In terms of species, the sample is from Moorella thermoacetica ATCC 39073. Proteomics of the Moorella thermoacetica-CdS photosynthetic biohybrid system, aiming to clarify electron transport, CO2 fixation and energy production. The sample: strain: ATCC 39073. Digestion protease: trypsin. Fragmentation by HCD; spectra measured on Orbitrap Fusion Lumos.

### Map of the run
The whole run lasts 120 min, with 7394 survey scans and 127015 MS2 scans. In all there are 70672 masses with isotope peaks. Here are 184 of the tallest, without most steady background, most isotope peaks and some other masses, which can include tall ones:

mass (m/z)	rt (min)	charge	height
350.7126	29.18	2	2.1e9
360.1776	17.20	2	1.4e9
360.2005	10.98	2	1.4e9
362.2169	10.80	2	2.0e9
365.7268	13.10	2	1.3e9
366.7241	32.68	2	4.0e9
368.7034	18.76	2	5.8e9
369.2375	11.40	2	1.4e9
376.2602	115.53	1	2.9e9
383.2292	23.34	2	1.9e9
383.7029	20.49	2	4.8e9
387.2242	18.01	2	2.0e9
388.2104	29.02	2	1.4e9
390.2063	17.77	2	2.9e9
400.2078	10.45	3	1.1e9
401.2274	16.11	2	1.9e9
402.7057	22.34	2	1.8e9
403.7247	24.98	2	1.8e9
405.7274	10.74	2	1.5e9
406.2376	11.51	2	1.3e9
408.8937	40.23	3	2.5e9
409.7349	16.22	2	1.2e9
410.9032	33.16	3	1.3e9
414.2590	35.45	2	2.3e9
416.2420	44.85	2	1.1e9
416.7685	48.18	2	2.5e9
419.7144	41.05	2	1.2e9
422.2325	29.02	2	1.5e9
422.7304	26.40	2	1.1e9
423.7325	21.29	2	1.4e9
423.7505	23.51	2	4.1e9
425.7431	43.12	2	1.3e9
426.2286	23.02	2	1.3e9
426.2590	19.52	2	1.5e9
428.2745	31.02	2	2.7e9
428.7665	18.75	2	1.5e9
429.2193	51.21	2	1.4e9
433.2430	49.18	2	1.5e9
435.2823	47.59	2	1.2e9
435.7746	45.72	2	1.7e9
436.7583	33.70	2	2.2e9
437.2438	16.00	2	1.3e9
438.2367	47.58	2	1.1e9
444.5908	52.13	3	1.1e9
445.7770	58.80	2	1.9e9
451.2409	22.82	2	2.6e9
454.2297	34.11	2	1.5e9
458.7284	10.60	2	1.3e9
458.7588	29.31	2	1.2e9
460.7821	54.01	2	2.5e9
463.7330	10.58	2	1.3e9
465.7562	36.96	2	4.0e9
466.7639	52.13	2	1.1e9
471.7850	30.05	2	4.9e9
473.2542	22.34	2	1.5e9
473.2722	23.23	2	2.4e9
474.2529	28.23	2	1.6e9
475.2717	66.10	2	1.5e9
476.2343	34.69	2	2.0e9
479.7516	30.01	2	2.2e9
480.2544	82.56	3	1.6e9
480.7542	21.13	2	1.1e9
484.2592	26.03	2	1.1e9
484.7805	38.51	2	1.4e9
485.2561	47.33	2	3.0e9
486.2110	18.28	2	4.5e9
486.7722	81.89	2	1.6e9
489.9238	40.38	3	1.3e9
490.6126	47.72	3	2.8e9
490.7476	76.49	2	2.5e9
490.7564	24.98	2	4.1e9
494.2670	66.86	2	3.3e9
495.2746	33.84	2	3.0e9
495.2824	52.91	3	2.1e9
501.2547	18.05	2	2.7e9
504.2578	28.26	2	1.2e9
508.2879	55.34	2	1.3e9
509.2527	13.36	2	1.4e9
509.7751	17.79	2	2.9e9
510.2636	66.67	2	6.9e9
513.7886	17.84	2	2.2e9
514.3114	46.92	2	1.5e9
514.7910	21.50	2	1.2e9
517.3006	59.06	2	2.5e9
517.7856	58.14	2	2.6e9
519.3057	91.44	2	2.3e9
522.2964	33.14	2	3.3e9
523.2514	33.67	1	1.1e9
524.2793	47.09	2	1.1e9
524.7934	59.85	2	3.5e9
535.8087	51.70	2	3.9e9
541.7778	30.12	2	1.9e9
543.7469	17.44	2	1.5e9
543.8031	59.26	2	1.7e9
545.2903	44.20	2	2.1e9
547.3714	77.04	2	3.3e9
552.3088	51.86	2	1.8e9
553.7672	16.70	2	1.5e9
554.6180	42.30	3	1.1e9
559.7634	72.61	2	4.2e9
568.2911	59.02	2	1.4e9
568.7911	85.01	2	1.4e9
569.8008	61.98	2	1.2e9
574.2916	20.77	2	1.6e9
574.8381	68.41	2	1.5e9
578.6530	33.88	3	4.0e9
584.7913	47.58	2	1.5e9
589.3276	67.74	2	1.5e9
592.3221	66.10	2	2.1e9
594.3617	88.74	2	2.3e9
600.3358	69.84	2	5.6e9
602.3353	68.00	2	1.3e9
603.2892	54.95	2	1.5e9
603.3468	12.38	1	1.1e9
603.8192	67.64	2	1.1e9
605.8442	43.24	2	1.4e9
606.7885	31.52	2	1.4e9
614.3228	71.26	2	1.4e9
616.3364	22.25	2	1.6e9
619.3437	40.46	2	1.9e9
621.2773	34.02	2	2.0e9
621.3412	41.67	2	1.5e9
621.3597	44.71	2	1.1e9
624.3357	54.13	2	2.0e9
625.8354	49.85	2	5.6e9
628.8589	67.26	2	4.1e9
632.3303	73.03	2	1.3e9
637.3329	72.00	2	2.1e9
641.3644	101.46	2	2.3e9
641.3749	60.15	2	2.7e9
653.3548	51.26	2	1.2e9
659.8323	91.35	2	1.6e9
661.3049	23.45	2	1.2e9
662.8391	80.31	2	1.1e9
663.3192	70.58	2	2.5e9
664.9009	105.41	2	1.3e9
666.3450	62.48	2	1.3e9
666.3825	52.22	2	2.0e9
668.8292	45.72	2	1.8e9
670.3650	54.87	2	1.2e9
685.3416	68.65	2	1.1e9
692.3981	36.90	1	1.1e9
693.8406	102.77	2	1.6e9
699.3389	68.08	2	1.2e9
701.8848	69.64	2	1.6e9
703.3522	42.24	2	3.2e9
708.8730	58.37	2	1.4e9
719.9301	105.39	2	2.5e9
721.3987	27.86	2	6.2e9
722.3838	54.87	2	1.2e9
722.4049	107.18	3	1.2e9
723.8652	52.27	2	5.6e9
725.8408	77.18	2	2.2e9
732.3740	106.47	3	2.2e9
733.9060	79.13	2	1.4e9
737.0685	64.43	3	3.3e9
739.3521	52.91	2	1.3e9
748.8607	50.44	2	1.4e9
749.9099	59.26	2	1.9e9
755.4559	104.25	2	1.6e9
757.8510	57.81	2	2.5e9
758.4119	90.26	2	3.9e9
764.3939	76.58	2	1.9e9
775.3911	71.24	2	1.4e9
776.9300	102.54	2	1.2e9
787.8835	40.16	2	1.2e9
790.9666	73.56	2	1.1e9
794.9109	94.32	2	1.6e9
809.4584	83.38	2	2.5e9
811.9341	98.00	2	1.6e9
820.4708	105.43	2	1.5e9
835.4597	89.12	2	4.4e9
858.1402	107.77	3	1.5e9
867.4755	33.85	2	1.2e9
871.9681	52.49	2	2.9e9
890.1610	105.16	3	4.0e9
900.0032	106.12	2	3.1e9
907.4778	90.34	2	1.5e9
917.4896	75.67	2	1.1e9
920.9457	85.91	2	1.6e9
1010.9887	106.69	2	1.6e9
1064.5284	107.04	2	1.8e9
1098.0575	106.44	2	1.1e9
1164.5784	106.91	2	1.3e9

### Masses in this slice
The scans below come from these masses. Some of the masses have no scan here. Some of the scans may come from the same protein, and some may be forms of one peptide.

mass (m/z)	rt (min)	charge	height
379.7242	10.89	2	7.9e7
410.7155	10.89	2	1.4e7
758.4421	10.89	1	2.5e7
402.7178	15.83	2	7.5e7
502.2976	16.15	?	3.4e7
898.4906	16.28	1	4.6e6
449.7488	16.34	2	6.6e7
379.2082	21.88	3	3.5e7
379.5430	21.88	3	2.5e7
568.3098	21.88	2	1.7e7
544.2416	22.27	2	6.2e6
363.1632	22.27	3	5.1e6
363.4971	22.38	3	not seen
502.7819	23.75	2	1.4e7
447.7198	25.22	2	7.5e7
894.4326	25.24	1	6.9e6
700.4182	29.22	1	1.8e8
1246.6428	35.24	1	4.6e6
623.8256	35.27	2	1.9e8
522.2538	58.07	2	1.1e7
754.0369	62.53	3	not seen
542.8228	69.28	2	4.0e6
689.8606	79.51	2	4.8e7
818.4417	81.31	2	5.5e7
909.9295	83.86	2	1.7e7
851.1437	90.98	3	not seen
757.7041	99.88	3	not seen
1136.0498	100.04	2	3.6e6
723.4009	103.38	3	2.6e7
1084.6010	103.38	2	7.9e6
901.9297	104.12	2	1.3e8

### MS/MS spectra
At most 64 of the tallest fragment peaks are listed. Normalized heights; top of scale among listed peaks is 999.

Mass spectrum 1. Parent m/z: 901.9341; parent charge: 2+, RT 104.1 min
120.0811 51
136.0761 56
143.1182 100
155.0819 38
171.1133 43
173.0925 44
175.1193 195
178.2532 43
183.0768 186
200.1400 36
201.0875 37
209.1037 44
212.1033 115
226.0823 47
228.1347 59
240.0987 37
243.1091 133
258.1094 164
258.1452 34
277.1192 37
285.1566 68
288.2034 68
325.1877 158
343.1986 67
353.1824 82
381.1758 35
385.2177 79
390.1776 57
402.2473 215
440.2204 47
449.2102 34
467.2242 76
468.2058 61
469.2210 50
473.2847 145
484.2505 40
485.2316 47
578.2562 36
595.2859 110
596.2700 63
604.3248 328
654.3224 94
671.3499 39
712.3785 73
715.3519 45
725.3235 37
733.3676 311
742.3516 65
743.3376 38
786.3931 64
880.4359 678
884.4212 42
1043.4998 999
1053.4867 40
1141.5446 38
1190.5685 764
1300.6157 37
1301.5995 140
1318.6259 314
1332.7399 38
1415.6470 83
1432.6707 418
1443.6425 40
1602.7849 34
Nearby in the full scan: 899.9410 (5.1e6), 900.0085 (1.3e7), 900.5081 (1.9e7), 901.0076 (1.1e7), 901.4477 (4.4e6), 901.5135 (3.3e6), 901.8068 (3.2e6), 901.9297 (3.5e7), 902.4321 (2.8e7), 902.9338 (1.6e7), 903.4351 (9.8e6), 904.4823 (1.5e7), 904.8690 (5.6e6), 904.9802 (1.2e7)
Match: EAGLNQFYFEMANIR
Match probability: 99%
Fragment annotation: 175.1193 y1; 288.2034 y2; 402.2473 y3; 473.2847 y4; 604.3248 y5; 733.3676 y6; 880.4359 y7; 1043.4998 y8; 1190.5685 y9; 1318.6259 y10; 1432.6707 y11; 1602.7849 y13; 201.0875 b2; 258.1094 b3; 485.2316 b5; 385.2177 y3-NH3; 715.3519 y6-H2O; 1300.6157 y10-H2O; 1301.5995 y10-NH3; 1415.6470 y11-NH3; 183.0768 b2-H2O; 240.0987 b3-H2O; 353.1824 b4-H2O; 467.2242 b5-H2O; 468.2058 b5-NH3; 595.2859 b6-H2O; 596.2700 b6-NH3; 742.3516 b7-H2O; 743.3376 b7-NH3; 173.0925 a2; 143.1182 GL-CO internal; 171.1133 GL internal; 200.1400 LN-CO internal; 228.1347 LN internal; 243.1091 NQ internal; 277.1192 FE internal; 285.1566 GLN internal; 390.1776 NQF internal; 120.0811 Imm-F; 136.0761 Imm-Y

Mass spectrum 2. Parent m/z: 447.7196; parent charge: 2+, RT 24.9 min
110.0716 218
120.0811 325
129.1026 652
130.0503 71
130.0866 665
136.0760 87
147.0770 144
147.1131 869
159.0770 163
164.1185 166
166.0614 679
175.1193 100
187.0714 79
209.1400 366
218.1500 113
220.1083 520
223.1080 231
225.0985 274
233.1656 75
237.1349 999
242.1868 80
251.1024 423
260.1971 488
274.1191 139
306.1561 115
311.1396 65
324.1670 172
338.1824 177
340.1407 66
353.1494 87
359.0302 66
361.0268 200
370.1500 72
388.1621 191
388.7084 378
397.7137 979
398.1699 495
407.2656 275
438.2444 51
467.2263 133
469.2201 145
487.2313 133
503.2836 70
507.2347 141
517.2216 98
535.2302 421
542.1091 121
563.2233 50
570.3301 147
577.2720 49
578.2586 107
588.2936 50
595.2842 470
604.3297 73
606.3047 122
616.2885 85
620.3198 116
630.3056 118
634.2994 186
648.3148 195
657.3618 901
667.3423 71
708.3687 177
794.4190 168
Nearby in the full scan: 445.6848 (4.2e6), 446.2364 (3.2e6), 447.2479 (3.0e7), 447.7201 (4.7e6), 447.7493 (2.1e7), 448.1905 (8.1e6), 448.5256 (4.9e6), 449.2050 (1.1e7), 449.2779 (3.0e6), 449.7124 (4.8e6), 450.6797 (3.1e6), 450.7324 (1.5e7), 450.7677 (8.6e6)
Match: DAIQEYR
Match probability: 90%
Fragment annotation: 175.1193 y1; 338.1824 y2; 467.2263 y3; 595.2842 y4; 708.3687 y5; 187.0714 b2; 577.2720 y4-H2O; 578.2586 y4-NH3; 159.0770 a2; 136.0760 Imm-Y
Another precursor seems to contribute: VHSYFLK, 2+, precursor 447.25. Ions: 147.1131 y1; 237.1349 b2; 260.1971 y2; 324.1670 b3; 407.2656 y3; 487.2313 b4; 570.3301 y4; 634.2994 b5; 657.3618 y5; 794.4190 y6

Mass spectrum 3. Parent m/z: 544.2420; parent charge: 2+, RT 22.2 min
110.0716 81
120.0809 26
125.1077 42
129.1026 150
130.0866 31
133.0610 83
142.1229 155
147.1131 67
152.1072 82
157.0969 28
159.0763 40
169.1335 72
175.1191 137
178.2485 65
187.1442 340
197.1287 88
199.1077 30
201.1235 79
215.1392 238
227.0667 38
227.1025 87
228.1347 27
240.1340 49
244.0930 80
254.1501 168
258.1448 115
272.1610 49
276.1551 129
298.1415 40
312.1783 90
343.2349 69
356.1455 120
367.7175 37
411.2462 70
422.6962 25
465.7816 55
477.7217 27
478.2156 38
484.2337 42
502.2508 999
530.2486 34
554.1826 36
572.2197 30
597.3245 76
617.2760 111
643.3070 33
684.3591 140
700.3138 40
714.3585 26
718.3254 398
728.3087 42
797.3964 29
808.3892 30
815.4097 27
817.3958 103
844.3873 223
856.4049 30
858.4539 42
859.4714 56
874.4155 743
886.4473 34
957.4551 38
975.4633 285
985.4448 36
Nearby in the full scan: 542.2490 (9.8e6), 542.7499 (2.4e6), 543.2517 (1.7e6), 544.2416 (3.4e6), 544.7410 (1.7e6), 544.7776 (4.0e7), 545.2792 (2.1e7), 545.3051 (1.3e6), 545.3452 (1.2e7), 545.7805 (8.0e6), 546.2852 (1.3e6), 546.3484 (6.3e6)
Match: DQC(cam)SWVHR
Match probability: 90%
Fragment annotation: 175.1191 y1; 312.1783 y2; 411.2462 y3; 597.3245 y4; 684.3591 y5; 844.3873 y6; 422.6962 y6²⁺; 244.0930 b2; 477.7217 y7-H2O²⁺; 478.2156 y7-NH3²⁺; 227.0667 b2-NH3; 110.0716 Imm-H
Another precursor seems to contribute: LTGVTDPEEK, 2+, precursor 544.78. Ions: 147.1131 y1; 215.1392 b2; 272.1610 b3; 276.1551 y2; 502.2508 y4; 617.2760 y5; 718.3254 y6; 817.3958 y7; 874.4155 y8; 975.4633 y9

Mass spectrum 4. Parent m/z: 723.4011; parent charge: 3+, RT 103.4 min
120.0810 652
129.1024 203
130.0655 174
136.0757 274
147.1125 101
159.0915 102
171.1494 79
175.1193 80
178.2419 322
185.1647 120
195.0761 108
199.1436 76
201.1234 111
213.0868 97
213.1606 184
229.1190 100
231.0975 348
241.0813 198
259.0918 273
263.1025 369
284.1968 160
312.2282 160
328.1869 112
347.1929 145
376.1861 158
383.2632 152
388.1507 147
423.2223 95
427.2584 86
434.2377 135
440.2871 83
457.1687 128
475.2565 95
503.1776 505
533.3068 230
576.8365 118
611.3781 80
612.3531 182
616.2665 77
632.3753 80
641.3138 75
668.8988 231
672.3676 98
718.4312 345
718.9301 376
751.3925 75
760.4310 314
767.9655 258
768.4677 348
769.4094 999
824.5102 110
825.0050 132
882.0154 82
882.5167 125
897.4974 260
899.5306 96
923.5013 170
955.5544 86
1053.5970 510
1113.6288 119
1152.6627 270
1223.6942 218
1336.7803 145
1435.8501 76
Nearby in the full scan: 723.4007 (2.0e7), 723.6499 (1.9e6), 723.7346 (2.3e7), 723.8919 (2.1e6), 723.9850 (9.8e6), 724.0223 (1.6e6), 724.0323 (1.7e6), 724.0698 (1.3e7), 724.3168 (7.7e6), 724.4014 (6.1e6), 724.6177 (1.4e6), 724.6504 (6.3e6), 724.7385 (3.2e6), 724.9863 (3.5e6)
Match: EEFDLVVLAVGVKPPIDAEK
Match probability: 99%
Fragment annotation: 147.1125 y1; 347.1929 y3; 672.3676 y6; 769.4094 y7; 897.4974 y8; 1053.5970 y10; 1152.6627 y11; 576.8365 y11²⁺; 1223.6942 y12; 612.3531 y12²⁺; 1336.7803 y13; 668.8988 y13²⁺; 1435.8501 y14; 718.4312 y14²⁺; 767.9655 y15²⁺; 824.5102 y16²⁺; 882.0154 y17²⁺; 955.5544 y18²⁺; 259.0918 b2; 129.1024 y1-H2O; 751.3925 y7-H2O; 241.0813 b2-H2O; 388.1507 b3-H2O; 503.1776 b4-H2O; 616.2665 b5-H2O; 231.0975 a2; 171.1494 VV-CO internal; 185.1647 LV-CO internal; 199.1436 VV internal; 201.1234 DL-CO internal; 213.1606 LV internal; 229.1190 DL internal; 263.1025 FD internal; 284.1968 VLA internal; 312.2282 LVV internal; 328.1869 DLV internal; 376.1861 FDL internal; 383.2632 VVLA internal; 423.2223 PPID internal; 427.2584 DLVV internal; 475.2565 FDLV internal; 120.0810 Imm-F; 718.9301 y14²⁺ isotope; 768.4677 y15²⁺ isotope; 825.0050 y16²⁺ isotope; 882.5167 y17²⁺ isotope

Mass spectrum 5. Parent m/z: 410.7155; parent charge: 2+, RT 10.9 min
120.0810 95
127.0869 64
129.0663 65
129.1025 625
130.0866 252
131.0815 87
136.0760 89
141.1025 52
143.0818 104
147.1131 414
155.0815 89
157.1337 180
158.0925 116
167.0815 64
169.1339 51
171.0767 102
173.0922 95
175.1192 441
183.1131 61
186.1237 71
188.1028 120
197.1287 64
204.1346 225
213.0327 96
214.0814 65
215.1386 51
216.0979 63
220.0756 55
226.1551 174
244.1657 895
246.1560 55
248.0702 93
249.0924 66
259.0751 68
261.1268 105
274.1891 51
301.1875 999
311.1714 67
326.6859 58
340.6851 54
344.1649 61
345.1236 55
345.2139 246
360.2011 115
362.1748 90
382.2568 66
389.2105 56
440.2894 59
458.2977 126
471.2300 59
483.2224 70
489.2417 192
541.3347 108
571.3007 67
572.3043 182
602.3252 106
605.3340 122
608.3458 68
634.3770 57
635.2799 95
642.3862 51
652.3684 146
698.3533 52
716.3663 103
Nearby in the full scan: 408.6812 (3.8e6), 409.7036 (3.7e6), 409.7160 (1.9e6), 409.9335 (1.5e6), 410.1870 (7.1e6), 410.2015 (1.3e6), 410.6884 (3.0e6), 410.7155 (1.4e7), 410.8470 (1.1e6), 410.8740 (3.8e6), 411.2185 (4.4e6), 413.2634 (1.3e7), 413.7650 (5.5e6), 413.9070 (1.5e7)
Match: NTM(ox)ITPK
Match probability: 99%
Fragment annotation: 147.1131 y1; 244.1657 y2; 345.2139 y3; 458.2977 y4; 605.3340 y5; 216.0979 b2; 129.1025 y1-H2O; 130.0866 y1-NH3; 226.1551 y2-H2O; 440.2894 y4-H2O; 541.3347 y5-CH4SO; 642.3862 y6-CH4SO; 345.1236 b3-H2O; 188.1028 a2; 344.1649 TM(ox)I-H2O internal; 362.1748 TM(ox)I internal

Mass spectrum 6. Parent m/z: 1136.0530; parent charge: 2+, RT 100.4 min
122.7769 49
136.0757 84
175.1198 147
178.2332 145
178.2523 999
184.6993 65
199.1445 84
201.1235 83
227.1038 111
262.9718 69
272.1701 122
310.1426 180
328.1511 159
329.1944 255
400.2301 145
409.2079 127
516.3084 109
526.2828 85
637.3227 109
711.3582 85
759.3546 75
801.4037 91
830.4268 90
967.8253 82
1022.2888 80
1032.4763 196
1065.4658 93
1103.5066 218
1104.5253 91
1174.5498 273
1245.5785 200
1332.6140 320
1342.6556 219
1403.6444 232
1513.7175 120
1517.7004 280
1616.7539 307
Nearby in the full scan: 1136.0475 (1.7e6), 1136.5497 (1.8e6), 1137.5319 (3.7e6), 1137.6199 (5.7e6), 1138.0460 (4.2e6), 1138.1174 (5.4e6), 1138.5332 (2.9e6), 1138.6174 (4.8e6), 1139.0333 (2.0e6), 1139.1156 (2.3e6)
Match: DIPETVVNASAAAAC(cam)AGAAMAPGR
Match probability: 99%
Fragment annotation: 175.1198 y1; 329.1944 y3; 400.2301 y4; 801.4037 y9; 1032.4763 y11; 1103.5066 y12; 1174.5498 y13; 1245.5785 y14; 1332.6140 y15; 1403.6444 y16; 1517.7004 y17; 759.3546 y17²⁺; 1616.7539 y18; 637.3227 b6-H2O; 201.1235 a2; 199.1445 VV internal; 227.1038 PE internal; 310.1426 PET-H2O internal; 328.1511 PET internal

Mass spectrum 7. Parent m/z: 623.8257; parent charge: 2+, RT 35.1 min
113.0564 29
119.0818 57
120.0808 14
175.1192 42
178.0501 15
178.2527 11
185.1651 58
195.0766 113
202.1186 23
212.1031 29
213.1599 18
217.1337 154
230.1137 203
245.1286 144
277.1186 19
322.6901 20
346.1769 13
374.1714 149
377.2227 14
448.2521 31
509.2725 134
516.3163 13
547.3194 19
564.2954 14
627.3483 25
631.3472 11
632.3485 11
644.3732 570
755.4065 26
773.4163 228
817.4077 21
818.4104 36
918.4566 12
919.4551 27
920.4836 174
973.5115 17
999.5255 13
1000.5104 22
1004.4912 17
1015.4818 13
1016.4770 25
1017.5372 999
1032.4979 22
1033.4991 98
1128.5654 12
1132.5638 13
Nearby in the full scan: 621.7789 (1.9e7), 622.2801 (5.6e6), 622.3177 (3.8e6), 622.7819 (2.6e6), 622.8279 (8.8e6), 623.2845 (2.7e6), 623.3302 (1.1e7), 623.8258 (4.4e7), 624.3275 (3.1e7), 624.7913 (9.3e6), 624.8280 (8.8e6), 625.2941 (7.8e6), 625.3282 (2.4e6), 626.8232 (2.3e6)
Match: TQPFEPVATTR
Match probability: 99%
Fragment annotation: 175.1192 y1; 448.2521 y4; 547.3194 y5; 644.3732 y6; 322.6901 y6²⁺; 773.4163 y7; 920.4836 y8; 1017.5372 y9; 509.2725 y9²⁺; 230.1137 b2; 627.3483 y6-NH3; 755.4065 y7-H2O; 999.5255 y9-H2O; 1000.5104 y9-NH3; 1128.5654 y10-NH3; 564.2954 y10-H2O²⁺; 212.1031 b2-H2O; 202.1186 a2; 217.1337 PF-CO internal; 245.1286 PF internal; 277.1186 FE internal; 374.1714 PFE internal; 120.0808 Imm-F
Another precursor seems to contribute: IVNTGEDELVR, 2+, precursor 622.83. Ions: 213.1599 b2; 516.3163 y4; 817.4077 y7; 918.4566 y8; 1032.4979 y9

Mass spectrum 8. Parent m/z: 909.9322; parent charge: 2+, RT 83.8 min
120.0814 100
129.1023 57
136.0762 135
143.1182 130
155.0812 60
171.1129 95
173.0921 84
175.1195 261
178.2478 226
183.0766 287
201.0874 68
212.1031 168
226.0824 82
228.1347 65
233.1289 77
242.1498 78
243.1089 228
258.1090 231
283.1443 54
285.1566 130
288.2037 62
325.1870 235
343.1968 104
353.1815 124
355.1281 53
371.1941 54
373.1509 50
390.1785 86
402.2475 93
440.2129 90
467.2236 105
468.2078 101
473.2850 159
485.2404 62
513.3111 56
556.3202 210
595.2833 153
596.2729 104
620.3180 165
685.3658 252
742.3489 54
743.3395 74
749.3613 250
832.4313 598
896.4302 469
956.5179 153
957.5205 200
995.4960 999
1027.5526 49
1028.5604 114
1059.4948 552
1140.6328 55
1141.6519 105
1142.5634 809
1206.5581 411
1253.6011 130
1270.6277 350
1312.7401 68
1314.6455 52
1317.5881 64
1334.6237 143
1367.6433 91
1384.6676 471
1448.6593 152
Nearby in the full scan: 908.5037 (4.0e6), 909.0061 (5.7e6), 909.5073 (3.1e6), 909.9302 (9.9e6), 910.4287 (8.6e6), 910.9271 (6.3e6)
Compared with scan 1, the neutral mass is about 16.00 Da heavier. The peaks in common include scan 1's b2, b3, b5, y1, y2, y3 and y4. Moved by the same mass: that scan's y5 to 620.3180, y6 to 749.3613, y7 to 896.4302, y8 to 1059.4948, y9 to 1206.5581.
Match: EAGLNQFYFEM(ox)ANIR
Match probability: 99%
Fragment annotation: 175.1195 y1; 288.2037 y2; 402.2475 y3; 473.2850 y4; 620.3180 y5; 749.3613 y6; 896.4302 y7; 1059.4948 y8; 1206.5581 y9; 1334.6237 y10; 1448.6593 y11; 201.0874 b2; 258.1090 b3; 371.1941 b4; 485.2404 b5; 556.3202 y5-CH4SO; 685.3658 y6-CH4SO; 832.4313 y7-CH4SO; 995.4960 y8-CH4SO; 1142.5634 y9-CH4SO; 1270.6277 y10-CH4SO; 1317.5881 y10-NH3; 1384.6676 y11-CH4SO; 183.0766 b2-H2O; 353.1815 b4-H2O; 467.2236 b5-H2O; 468.2078 b5-NH3; 595.2833 b6-H2O; 596.2729 b6-NH3; 742.3489 b7-H2O; 743.3395 b7-NH3; 173.0921 a2; 343.1968 a4; 143.1182 GL-CO internal; 171.1129 GL internal; 228.1347 LN internal; 242.1498 AGL internal; 243.1089 NQ internal; 285.1566 GLN internal; 390.1785 NQF internal; 120.0814 Imm-F; 136.0762 Imm-Y

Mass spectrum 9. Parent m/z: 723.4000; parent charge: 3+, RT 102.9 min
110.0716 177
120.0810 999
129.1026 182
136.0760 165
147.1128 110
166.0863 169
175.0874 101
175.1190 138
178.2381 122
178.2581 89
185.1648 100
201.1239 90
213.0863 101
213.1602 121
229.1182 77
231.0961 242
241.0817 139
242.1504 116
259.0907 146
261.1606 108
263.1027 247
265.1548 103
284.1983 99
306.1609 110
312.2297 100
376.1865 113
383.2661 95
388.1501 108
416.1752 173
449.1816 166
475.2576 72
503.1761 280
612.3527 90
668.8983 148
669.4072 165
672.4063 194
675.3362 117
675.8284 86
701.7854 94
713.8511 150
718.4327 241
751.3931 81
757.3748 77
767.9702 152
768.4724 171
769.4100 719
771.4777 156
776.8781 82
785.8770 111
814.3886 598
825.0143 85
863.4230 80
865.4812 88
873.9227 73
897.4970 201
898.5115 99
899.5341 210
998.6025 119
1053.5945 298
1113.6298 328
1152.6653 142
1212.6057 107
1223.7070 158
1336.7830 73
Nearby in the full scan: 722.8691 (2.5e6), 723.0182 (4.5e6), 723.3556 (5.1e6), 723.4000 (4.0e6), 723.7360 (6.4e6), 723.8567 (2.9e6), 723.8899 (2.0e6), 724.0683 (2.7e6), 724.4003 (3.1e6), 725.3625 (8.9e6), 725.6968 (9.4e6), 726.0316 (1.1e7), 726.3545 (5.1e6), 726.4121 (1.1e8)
The same precursor as scan 4. Shared peaks include that scan's y10, y11, y12, y12²⁺, y13, y13²⁺, y14²⁺ and y15²⁺.
Match: EEFDLVVLAVGVKPPIDAEK
Match probability: 99%
Fragment annotation: 147.1128 y1; 769.4100 y7; 897.4970 y8; 1053.5945 y10; 1152.6653 y11; 1223.7070 y12; 612.3527 y12²⁺; 1336.7830 y13; 668.8983 y13²⁺; 718.4327 y14²⁺; 767.9702 y15²⁺; 259.0907 b2; 129.1026 y1-H2O; 751.3931 y7-H2O; 241.0817 b2-H2O; 388.1501 b3-H2O; 503.1761 b4-H2O; 814.3886 b7-H2O; 231.0961 a2; 185.1648 LV-CO internal; 201.1239 DL-CO internal; 213.1602 LV internal; 229.1182 DL internal; 263.1027 FD internal; 284.1983 VLA internal; 312.2297 LVV internal; 376.1865 FDL internal; 383.2661 VVLA internal; 475.2576 FDLV internal; 120.0810 Imm-F; 768.4724 y15²⁺ isotope
Another precursor seems to contribute: FWDVQVSISLPR, 2+, precursor 723.89. Ions: 175.1190 y1; 449.1816 b3; 672.4063 y6; 771.4777 y7; 899.5341 y8; 998.6025 y9; 1113.6298 y10

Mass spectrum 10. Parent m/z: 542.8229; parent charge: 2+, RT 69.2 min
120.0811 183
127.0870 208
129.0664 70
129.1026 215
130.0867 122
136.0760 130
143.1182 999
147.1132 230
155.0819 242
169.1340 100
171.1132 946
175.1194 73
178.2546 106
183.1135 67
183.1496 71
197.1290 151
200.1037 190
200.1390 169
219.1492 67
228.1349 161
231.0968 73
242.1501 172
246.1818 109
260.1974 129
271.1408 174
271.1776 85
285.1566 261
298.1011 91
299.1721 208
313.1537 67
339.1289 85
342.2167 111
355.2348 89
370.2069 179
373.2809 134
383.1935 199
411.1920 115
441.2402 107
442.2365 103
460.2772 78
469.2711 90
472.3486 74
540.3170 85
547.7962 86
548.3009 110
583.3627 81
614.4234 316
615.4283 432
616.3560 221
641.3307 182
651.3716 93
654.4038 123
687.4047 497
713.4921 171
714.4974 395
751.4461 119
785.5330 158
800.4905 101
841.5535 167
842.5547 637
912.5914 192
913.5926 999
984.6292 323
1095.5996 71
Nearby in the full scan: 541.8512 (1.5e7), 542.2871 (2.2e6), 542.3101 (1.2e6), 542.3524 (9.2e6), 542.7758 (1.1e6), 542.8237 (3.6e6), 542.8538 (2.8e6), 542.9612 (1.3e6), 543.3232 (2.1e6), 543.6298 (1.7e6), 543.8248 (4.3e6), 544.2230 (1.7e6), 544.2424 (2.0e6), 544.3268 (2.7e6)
Match: GINIAGVVDVK
Match probability: 99%
Fragment annotation: 147.1132 y1; 246.1818 y2; 460.2772 y4; 687.4047 y7; 800.4905 y8; 171.1132 b2; 285.1566 b3; 129.1026 y1-H2O; 130.0867 y1-NH3; 143.1182 a2; 228.1349 AGV internal; 242.1501 IAG internal; 299.1721 NIA internal

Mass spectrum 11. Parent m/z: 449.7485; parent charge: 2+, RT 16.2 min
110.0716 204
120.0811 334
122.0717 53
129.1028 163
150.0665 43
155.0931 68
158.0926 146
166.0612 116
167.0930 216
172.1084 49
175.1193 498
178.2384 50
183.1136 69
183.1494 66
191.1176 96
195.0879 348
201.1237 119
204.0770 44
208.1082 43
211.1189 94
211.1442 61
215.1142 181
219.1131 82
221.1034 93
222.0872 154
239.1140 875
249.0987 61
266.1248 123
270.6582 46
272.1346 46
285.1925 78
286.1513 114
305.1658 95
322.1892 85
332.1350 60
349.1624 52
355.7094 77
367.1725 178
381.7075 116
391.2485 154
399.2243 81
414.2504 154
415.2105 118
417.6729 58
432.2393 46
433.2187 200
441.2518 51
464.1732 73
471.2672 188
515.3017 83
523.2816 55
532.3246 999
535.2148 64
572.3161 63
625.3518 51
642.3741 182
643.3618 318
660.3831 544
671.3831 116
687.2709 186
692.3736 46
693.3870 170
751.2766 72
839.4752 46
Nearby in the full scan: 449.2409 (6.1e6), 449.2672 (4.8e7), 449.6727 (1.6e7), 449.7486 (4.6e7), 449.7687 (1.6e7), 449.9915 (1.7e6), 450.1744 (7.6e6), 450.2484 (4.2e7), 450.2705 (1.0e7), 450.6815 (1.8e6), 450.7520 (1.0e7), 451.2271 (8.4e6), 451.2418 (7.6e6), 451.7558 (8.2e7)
Match: THQPLFR
Match probability: 99%
Fragment annotation: 175.1193 y1; 322.1892 y2; 532.3246 y4; 660.3831 y5; 399.2243 y6²⁺; 239.1140 b2; 367.1725 b3; 158.0926 y1-NH3; 515.3017 y4-NH3; 643.3618 y5-NH3; 221.1034 b2-H2O; 349.1624 b3-H2O; 211.1189 a2; 183.1494 PL-CO internal; 211.1442 PL internal; 266.1248 HQ internal; 110.0716 Imm-H; 120.0811 Imm-F

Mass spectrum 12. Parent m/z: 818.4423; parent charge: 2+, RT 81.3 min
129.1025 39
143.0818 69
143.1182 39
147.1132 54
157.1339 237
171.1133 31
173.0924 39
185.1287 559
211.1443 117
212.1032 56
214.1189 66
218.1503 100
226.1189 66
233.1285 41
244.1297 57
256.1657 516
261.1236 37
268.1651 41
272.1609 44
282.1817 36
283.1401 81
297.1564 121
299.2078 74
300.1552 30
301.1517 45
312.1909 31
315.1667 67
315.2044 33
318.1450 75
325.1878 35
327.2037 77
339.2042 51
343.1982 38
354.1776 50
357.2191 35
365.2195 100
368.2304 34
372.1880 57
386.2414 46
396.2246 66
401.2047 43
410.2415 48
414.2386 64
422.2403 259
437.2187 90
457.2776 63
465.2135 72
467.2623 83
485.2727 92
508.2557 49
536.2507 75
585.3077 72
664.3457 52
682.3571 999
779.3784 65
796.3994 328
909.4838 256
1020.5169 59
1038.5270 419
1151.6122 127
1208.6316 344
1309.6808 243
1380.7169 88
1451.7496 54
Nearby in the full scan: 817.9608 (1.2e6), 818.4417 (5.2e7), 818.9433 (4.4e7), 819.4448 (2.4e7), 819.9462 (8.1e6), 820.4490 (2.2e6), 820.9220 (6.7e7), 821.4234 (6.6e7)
Match: IAAATGIELNPYGFAK
Match probability: 99%
Fragment annotation: 147.1132 y1; 218.1503 y2; 365.2195 y3; 422.2403 y4; 585.3077 y5; 682.3571 y6; 796.3994 y7; 909.4838 y8; 1038.5270 y9; 1151.6122 y10; 1208.6316 y11; 1309.6808 y12; 1380.7169 y13; 1451.7496 y14; 185.1287 b2; 256.1657 b3; 327.2037 b4; 485.2727 b6; 129.1025 y1-H2O; 779.3784 y7-NH3; 1020.5169 y9-H2O; 410.2415 b5-H2O; 467.2623 b6-H2O; 157.1339 a2; 299.2078 a4; 457.2776 a6; 143.0818 AA internal; 143.1182 GI-CO internal; 171.1133 GI internal; 173.0924 AT internal; 212.1032 NP internal; 214.1189 AAA internal; 226.1189 AAT-H2O internal; 233.1285 PY-CO internal; 244.1297 AAT internal; 261.1236 PY internal; 272.1609 TGI internal; 300.1552 GIE internal; 301.1517 AATG internal; 315.1667 AAAT internal; 318.1450 PYG internal; 325.1878 LNP internal; 343.1982 ATGI internal; 401.2047 TGIE internal; 465.2135 PYGF internal; 536.2507 PYGFA internal

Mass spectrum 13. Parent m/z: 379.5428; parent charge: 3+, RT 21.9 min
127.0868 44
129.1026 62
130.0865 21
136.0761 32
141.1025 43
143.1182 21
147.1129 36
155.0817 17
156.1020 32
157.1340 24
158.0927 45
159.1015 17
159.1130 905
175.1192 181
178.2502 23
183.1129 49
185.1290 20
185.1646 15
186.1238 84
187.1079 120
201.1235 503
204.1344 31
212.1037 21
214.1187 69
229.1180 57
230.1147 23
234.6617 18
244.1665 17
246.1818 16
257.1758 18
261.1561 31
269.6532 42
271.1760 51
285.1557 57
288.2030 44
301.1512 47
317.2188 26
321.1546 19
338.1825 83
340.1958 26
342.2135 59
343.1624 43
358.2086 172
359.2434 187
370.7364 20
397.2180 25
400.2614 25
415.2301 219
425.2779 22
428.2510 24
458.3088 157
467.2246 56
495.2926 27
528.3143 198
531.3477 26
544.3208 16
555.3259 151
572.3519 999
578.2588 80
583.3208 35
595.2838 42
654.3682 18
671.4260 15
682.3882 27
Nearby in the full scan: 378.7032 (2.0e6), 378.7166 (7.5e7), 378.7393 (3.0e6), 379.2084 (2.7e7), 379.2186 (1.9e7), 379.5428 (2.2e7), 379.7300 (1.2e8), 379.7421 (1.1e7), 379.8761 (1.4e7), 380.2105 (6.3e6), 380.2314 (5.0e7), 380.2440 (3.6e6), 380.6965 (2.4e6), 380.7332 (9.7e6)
Match: IKDAIQEYR via the M+1 peak
Match probability: 85%
Also possible: something unlisted (15%)
Fragment annotation: 175.1192 y1; 338.1825 y2; 467.2246 y3; 595.2838 y4; 428.2510 b4; 158.0927 y1-NH3; 321.1546 y2-NH3; 578.2588 y4-NH3; 136.0761 Imm-Y

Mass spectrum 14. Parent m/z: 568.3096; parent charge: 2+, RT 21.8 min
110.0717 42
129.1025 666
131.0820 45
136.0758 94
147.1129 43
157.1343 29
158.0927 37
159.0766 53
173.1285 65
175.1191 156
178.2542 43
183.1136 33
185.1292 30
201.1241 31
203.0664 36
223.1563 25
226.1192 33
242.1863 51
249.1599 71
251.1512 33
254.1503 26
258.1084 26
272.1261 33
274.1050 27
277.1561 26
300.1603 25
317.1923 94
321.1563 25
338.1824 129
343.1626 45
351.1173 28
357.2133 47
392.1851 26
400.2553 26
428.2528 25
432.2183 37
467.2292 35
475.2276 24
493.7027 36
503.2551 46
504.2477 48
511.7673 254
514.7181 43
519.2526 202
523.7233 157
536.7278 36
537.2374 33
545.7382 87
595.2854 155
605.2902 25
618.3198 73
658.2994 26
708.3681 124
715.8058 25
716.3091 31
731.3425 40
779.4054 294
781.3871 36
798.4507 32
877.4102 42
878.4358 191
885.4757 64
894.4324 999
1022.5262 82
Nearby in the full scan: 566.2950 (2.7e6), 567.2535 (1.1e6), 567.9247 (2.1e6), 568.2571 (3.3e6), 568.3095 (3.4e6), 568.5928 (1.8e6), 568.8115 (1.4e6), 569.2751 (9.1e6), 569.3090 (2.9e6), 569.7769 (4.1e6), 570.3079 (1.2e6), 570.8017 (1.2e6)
Relative to scan 2, the neutral mass is about 241.18 Da heavier. Recurring here: scan 2's y1, y2, y3, y4 and y5. Shifted by that mass: scan 2's b2 to 428.2528 (b4 here).
Match: IKDAIQEYR
Match probability: 99%
Fragment annotation: 175.1191 y1; 338.1824 y2; 467.2292 y3; 595.2854 y4; 708.3681 y5; 779.4054 y6; 894.4324 y7; 1022.5262 y8; 511.7673 y8²⁺; 242.1863 b2; 357.2133 b3; 428.2528 b4; 158.0927 y1-NH3; 321.1563 y2-NH3; 877.4102 y7-NH3; 503.2551 y8-NH3²⁺; 400.2553 a4; 157.1343 AI-CO internal; 185.1292 AI internal; 258.1084 QE internal; 136.0758 Imm-Y

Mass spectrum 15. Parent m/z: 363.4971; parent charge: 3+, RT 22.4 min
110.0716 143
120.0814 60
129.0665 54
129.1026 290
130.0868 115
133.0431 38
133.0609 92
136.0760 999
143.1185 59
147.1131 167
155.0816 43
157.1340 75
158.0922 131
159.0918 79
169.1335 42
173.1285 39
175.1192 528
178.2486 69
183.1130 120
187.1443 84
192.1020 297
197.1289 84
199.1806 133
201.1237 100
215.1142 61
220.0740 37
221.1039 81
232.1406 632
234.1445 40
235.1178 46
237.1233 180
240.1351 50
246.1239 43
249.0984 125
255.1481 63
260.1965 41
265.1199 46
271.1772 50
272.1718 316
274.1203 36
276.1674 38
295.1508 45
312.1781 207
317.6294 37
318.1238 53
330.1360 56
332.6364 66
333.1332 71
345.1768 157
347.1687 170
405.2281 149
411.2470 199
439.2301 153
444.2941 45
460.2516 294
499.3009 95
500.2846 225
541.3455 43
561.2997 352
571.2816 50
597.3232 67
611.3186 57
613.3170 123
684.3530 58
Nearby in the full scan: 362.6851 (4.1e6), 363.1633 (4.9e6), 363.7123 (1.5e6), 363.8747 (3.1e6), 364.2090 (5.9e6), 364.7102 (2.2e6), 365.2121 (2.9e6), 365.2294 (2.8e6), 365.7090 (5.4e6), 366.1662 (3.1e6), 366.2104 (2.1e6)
Match: DQC(cam)SWVHR via the M+1 peak
Match probability: 99%
Fragment annotation: 175.1192 y1; 312.1781 y2; 411.2470 y3; 597.3232 y4; 684.3530 y5; 158.0922 y1-NH3; 295.1508 y2-NH3; 110.0716 Imm-H; 133.0431 Imm-C(cam); 159.0918 Imm-W

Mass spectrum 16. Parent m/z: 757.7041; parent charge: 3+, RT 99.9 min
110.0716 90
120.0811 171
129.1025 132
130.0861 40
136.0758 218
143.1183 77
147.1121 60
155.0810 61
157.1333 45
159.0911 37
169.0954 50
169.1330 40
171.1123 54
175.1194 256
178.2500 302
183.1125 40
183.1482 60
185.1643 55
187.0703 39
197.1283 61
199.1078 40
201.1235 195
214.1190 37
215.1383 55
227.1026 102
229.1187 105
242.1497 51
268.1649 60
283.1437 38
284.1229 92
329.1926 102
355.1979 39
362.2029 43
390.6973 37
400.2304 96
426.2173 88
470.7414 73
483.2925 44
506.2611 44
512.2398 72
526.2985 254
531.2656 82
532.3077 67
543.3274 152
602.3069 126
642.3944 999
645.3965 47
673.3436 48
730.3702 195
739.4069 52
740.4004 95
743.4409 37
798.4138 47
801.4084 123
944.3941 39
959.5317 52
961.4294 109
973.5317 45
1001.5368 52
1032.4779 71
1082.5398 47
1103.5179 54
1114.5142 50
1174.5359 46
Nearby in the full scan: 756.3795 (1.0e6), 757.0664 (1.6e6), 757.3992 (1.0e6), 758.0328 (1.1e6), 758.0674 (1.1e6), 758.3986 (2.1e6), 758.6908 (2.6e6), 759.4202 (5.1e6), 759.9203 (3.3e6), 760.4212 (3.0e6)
Same neutral mass as scan 6, at another charge. Shared peaks include scan 6's y1, y3, y4, y9, y11, y12 and y13.
Match: DIPETVVNASAAAAC(cam)AGAAMAPGR
Match probability: 99%
Fragment annotation: 175.1194 y1; 329.1926 y3; 400.2304 y4; 531.2656 y5; 602.3069 y6; 673.3436 y7; 730.3702 y8; 801.4084 y9; 961.4294 y10; 1032.4779 y11; 1103.5179 y12; 1174.5359 y13; 229.1187 b2; 944.3941 y10-NH3; 201.1235 a2; 214.1190 AAA internal

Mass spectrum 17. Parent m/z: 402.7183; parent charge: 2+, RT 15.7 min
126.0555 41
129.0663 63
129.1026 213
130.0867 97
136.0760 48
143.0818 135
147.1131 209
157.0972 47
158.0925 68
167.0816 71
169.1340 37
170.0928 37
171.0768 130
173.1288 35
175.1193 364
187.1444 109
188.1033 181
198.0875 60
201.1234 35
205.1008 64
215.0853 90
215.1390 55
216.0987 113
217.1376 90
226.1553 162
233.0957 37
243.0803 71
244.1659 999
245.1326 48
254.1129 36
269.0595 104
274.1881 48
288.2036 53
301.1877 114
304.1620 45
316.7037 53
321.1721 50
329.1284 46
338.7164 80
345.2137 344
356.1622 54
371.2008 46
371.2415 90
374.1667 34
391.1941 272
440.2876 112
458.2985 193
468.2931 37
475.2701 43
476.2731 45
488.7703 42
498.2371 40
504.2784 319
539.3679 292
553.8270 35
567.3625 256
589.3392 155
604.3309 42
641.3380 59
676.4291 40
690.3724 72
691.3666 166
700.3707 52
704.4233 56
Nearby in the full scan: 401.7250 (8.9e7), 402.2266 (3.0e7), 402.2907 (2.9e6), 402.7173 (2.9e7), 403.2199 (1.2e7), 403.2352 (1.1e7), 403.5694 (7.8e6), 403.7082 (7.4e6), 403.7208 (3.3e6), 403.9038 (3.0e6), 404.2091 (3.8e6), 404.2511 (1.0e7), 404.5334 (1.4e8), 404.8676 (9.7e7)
Relative to scan 5, the neutral mass is about 15.99 Da lighter. Shared peaks include that scan's b2, y1, y2, y3 and y4. Moved by the same mass: that scan's y5 to 589.3392.
Match: NTMITPK
Match probability: 99%
Fragment annotation: 147.1131 y1; 244.1659 y2; 345.2137 y3; 458.2985 y4; 589.3392 y5; 216.0987 b2; 129.1026 y1-H2O; 130.0867 y1-NH3; 226.1553 y2-H2O; 440.2876 y4-H2O; 198.0875 b2-H2O; 329.1284 b3-H2O; 188.1033 a2
Another precursor seems to contribute: TLRPVHLSER, 3+, precursor 403.23. Ions: 175.1193 y1; 215.1390 b2; 304.1620 y2; 371.2415 b3; 391.1941 y3; 468.2931 b4; 504.2784 y4; 567.3625 b5; 641.3380 y5; 704.4233 b6

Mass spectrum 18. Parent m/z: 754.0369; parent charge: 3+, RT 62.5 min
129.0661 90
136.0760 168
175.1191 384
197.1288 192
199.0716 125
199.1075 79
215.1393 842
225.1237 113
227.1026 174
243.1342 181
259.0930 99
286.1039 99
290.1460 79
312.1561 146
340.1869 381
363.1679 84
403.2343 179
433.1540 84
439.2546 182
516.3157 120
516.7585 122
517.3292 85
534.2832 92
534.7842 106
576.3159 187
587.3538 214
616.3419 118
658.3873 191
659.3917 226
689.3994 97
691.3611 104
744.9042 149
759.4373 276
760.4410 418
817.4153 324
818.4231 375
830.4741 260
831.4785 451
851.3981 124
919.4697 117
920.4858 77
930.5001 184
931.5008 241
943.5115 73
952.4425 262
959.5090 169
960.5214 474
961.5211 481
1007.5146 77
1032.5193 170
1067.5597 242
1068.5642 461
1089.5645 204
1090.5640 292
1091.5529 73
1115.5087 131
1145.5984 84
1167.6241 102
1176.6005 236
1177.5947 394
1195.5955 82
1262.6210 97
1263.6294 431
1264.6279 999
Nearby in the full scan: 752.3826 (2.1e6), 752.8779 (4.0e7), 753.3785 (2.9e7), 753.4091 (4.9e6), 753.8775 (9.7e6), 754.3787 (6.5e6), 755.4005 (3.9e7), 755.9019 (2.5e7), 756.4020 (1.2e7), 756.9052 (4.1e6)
Match: LPGVVHAEDNLYTC(cam)SQDTLK
Match probability: 90%
Fragment annotation: 691.3611 y6; 851.3981 y7; 952.4425 y8; 1115.5087 y9; 1032.5193 b10; 516.7585 b10²⁺; 1145.5984 b11; 136.0760 Imm-Y
Another precursor seems to contribute: EISSEEATAAIIDR, 2+, precursor 752.88. Ions: 175.1191 y1; 243.1342 b2; 290.1460 y2; 403.2343 y3; 516.3157 y4; 587.3538 y5; 658.3873 y6; 759.4373 y7; 830.4741 y8; 1262.6210 y12

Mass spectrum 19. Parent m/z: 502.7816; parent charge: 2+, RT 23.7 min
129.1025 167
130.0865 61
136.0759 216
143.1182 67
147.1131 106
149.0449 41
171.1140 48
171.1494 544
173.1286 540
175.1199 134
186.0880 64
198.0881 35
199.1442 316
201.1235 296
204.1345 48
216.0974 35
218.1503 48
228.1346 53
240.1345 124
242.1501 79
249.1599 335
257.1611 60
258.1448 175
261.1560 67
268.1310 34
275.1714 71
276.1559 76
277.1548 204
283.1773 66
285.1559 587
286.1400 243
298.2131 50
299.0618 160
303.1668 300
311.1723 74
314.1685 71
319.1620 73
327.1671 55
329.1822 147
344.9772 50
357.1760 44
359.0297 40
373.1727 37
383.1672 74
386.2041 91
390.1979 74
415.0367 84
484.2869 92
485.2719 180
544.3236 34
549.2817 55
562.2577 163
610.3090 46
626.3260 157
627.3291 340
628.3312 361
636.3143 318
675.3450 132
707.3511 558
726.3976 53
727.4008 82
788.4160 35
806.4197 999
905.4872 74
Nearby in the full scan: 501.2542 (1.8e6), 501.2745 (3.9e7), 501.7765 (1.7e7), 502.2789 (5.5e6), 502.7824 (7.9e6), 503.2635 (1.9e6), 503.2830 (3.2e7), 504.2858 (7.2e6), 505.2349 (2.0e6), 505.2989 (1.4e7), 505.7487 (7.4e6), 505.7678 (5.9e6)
Match: VVVASC(cam)TIR
Match probability: 99%
Fragment annotation: 175.1199 y1; 549.2817 y4; 636.3143 y5; 707.3511 y6; 806.4197 y7; 905.4872 y8; 199.1442 b2; 298.2131 b3; 788.4160 y7-H2O; 171.1494 a2; 240.1345 VAS-H2O internal; 258.1448 VAS internal

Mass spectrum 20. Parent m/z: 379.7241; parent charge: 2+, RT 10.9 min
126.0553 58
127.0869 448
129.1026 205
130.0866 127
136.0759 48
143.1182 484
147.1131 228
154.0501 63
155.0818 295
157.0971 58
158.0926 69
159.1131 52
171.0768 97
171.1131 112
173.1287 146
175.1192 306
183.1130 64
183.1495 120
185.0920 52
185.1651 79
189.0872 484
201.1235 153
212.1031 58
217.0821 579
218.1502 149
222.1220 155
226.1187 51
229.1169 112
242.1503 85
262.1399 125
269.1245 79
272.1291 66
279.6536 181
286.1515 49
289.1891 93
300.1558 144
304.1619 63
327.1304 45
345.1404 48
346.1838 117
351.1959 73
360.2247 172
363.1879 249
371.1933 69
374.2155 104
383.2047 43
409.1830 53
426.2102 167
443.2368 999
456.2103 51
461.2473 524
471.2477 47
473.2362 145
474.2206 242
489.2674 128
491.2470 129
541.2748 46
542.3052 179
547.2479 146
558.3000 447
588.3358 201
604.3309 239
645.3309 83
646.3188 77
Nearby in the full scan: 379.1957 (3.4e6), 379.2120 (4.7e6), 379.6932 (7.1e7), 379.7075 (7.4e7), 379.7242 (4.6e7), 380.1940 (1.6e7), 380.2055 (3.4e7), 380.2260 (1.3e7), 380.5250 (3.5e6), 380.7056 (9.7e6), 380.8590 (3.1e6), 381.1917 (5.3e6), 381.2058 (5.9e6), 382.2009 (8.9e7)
Match: AVVEAAAK
Match probability: 95%
Fragment annotation: 147.1131 y1; 218.1502 y2; 289.1891 y3; 360.2247 y4; 489.2674 y5; 588.3358 y6; 171.1131 b2; 129.1026 y1-H2O; 130.0866 y1-NH3; 201.1235 y2-NH3; 143.1182 a2

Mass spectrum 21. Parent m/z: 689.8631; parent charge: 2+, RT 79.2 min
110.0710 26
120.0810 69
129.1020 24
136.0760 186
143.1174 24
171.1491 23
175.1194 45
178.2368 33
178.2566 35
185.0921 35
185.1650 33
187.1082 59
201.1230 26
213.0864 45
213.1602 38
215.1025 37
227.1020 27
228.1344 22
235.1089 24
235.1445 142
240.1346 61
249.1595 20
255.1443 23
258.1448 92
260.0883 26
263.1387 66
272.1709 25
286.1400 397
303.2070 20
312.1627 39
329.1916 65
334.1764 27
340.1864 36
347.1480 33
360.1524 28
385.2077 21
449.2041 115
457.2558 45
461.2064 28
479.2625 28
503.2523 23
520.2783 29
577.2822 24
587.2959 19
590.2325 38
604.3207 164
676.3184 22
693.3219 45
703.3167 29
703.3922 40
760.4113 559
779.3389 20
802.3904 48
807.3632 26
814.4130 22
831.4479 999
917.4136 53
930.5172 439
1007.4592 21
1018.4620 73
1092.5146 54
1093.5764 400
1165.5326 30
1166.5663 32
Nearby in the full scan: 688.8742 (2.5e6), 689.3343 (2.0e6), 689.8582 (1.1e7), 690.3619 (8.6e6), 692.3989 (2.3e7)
Match: DGIYVAGVFQGPR
Match probability: 99%
Fragment annotation: 175.1194 y1; 272.1709 y2; 329.1916 y3; 457.2558 y4; 604.3207 y5; 703.3922 y6; 760.4113 y7; 831.4479 y8; 930.5172 y9; 1093.5764 y10; 286.1400 b3; 449.2041 b4; 255.1443 y2-NH3; 587.2959 y5-NH3; 814.4130 y8-NH3; 258.1448 a3; 228.1344 VAG internal; 235.1445 YV-CO internal; 263.1387 YV internal; 334.1764 GIY internal; 120.0810 Imm-F; 136.0760 Imm-Y

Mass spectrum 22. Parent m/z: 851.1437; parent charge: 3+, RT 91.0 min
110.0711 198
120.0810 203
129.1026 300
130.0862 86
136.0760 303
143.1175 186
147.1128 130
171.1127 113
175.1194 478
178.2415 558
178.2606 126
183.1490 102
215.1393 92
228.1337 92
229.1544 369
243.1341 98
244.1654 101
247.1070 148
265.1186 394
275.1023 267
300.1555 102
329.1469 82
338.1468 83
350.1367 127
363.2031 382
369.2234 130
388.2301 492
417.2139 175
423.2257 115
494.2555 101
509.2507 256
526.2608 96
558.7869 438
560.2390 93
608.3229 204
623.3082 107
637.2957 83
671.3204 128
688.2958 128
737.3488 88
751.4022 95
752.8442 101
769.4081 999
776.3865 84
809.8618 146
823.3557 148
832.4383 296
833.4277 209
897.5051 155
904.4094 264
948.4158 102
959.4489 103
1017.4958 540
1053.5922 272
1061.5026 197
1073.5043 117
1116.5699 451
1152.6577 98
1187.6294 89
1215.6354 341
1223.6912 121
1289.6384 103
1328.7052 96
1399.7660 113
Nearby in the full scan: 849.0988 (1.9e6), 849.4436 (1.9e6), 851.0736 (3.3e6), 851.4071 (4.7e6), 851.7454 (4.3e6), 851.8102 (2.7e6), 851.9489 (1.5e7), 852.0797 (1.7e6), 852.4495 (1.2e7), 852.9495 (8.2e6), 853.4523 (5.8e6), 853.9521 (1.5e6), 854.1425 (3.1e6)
Compared with scan 4, the neutral mass is about 383.23 Da heavier. The peaks in common include scan 4's y1, y7, y8, y10, y11 and y12.
Match: VQREEFDLVVLAVGVKPPIDAEK
Match probability: 99%
Fragment annotation: 147.1128 y1; 769.4081 y7; 897.5051 y8; 1053.5922 y10; 1152.6577 y11; 1223.6912 y12; 228.1337 b2; 904.4094 b7; 1017.4958 b8; 509.2507 b8²⁺; 1116.5699 b9; 558.7869 b9²⁺; 1215.6354 b10; 608.3229 b10²⁺; 1328.7052 b11; 1399.7660 b12; 129.1026 y1-H2O; 130.0862 y1-NH3; 751.4022 y7-H2O; 300.1555 IDA internal; 423.2257 PPID internal; 120.0810 Imm-F

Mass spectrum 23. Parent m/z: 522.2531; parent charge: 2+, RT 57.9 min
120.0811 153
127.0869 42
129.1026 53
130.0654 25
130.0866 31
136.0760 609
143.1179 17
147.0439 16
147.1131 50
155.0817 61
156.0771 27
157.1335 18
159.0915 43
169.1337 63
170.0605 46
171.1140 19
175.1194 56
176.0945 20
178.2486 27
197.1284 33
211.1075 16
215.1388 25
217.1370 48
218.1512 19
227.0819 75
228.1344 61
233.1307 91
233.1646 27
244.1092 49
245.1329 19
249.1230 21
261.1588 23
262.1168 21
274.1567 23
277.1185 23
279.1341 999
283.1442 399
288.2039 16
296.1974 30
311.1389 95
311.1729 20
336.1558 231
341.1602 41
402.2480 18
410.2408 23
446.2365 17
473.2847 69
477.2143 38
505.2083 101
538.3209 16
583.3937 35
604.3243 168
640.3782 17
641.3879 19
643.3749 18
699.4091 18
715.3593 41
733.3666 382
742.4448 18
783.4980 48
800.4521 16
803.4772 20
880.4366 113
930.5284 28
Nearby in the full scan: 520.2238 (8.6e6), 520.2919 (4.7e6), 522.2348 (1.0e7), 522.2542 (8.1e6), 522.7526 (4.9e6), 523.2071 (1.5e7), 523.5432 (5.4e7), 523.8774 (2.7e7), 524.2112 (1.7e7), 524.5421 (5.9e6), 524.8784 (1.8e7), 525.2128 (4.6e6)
Against scan 1, this peptide measures about 759.36 Da lighter. Recurring here: scan 1's y1, y2, y3, y4, y5, y6 and y7.
Match: YFEMANIR
Match probability: 99%
Fragment annotation: 175.1194 y1; 288.2039 y2; 402.2480 y3; 473.2847 y4; 604.3243 y5; 733.3666 y6; 880.4366 y7; 311.1389 b2; 715.3593 y6-H2O; 283.1442 a2; 228.1344 NI internal; 249.1230 FE-CO internal; 277.1185 FE internal; 120.0811 Imm-F; 136.0760 Imm-Y

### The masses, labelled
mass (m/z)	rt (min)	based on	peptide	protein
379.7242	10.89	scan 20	AVVEAAAK	4Fe-4S ferredoxin, iron-sulfur binding protein (Q2RJ81)
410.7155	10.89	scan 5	NTM(ox)ITPK	4Fe-4S ferredoxin, iron-sulfur binding protein (Q2RJ81)
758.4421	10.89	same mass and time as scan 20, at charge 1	AVVEAAAK	4Fe-4S ferredoxin, iron-sulfur binding protein (Q2RJ81)
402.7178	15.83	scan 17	NTMITPK	4Fe-4S ferredoxin, iron-sulfur binding protein (Q2RJ81)
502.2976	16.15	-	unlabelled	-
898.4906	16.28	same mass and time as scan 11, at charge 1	THQPLFR	4Fe-4S ferredoxin, iron-sulfur binding protein (Q2RJ81)
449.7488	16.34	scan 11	THQPLFR	4Fe-4S ferredoxin, iron-sulfur binding protein (Q2RJ81)
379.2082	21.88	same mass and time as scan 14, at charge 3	IKDAIQEYR	4Fe-4S ferredoxin, iron-sulfur binding protein (Q2RJ81)
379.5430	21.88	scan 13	IKDAIQEYR via the M+1 peak	4Fe-4S ferredoxin, iron-sulfur binding protein (Q2RJ81)
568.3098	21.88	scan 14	IKDAIQEYR	4Fe-4S ferredoxin, iron-sulfur binding protein (Q2RJ81)
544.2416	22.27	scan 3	DQC(cam)SWVHR	4Fe-4S ferredoxin, iron-sulfur binding protein (Q2RJ81)
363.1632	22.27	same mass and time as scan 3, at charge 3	DQC(cam)SWVHR	4Fe-4S ferredoxin, iron-sulfur binding protein (Q2RJ81)
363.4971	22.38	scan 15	DQC(cam)SWVHR via the M+1 peak	4Fe-4S ferredoxin, iron-sulfur binding protein (Q2RJ81)
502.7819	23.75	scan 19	VVVASC(cam)TIR	4Fe-4S ferredoxin, iron-sulfur binding protein (Q2RJ81)
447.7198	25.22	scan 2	DAIQEYR	4Fe-4S ferredoxin, iron-sulfur binding protein (Q2RJ81)
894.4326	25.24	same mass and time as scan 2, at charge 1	DAIQEYR	4Fe-4S ferredoxin, iron-sulfur binding protein (Q2RJ81)
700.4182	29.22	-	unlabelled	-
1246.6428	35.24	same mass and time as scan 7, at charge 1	TQPFEPVATTR	4Fe-4S ferredoxin, iron-sulfur binding protein (Q2RJ81)
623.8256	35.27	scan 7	TQPFEPVATTR	4Fe-4S ferredoxin, iron-sulfur binding protein (Q2RJ81)
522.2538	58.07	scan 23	YFEMANIR	4Fe-4S ferredoxin, iron-sulfur binding protein (Q2RJ81)
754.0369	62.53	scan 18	LPGVVHAEDNLYTC(cam)SQDTLK	4Fe-4S ferredoxin, iron-sulfur binding protein (Q2RJ81)
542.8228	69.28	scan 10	GINIAGVVDVK	4Fe-4S ferredoxin, iron-sulfur binding protein (Q2RJ81)
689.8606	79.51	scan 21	DGIYVAGVFQGPR	4Fe-4S ferredoxin, iron-sulfur binding protein (Q2RJ81)
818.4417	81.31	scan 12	IAAATGIELNPYGFAK	4Fe-4S ferredoxin, iron-sulfur binding protein (Q2RJ81)
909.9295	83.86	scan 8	EAGLNQFYFEM(ox)ANIR	4Fe-4S ferredoxin, iron-sulfur binding protein (Q2RJ81)
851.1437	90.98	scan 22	VQREEFDLVVLAVGVKPPIDAEK	4Fe-4S ferredoxin, iron-sulfur binding protein (Q2RJ81)
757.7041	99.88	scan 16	DIPETVVNASAAAAC(cam)AGAAMAPGR	4Fe-4S ferredoxin, iron-sulfur binding protein (Q2RJ81)
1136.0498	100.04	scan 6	DIPETVVNASAAAAC(cam)AGAAMAPGR	4Fe-4S ferredoxin, iron-sulfur binding protein (Q2RJ81)
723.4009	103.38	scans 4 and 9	EEFDLVVLAVGVKPPIDAEK	4Fe-4S ferredoxin, iron-sulfur binding protein (Q2RJ81)
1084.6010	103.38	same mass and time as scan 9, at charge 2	EEFDLVVLAVGVKPPIDAEK	4Fe-4S ferredoxin, iron-sulfur binding protein (Q2RJ81)
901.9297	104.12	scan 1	EAGLNQFYFEMANIR	4Fe-4S ferredoxin, iron-sulfur binding protein (Q2RJ81)

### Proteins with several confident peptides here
- Scans 1, 2, 3, 4, 5, 6, 7, 8, 9, 10, 11, 12, 13, 14, 15, 16, 17, 18, 19, 20, 21, 22 and 23: 17 peptides of 4Fe-4S ferredoxin, iron-sulfur binding protein (Moth_1194, Q2RJ81). These scans cover residues 819-912, 935-973, 975-983, 987-1002 and 1007-1029 of its 1487 residues.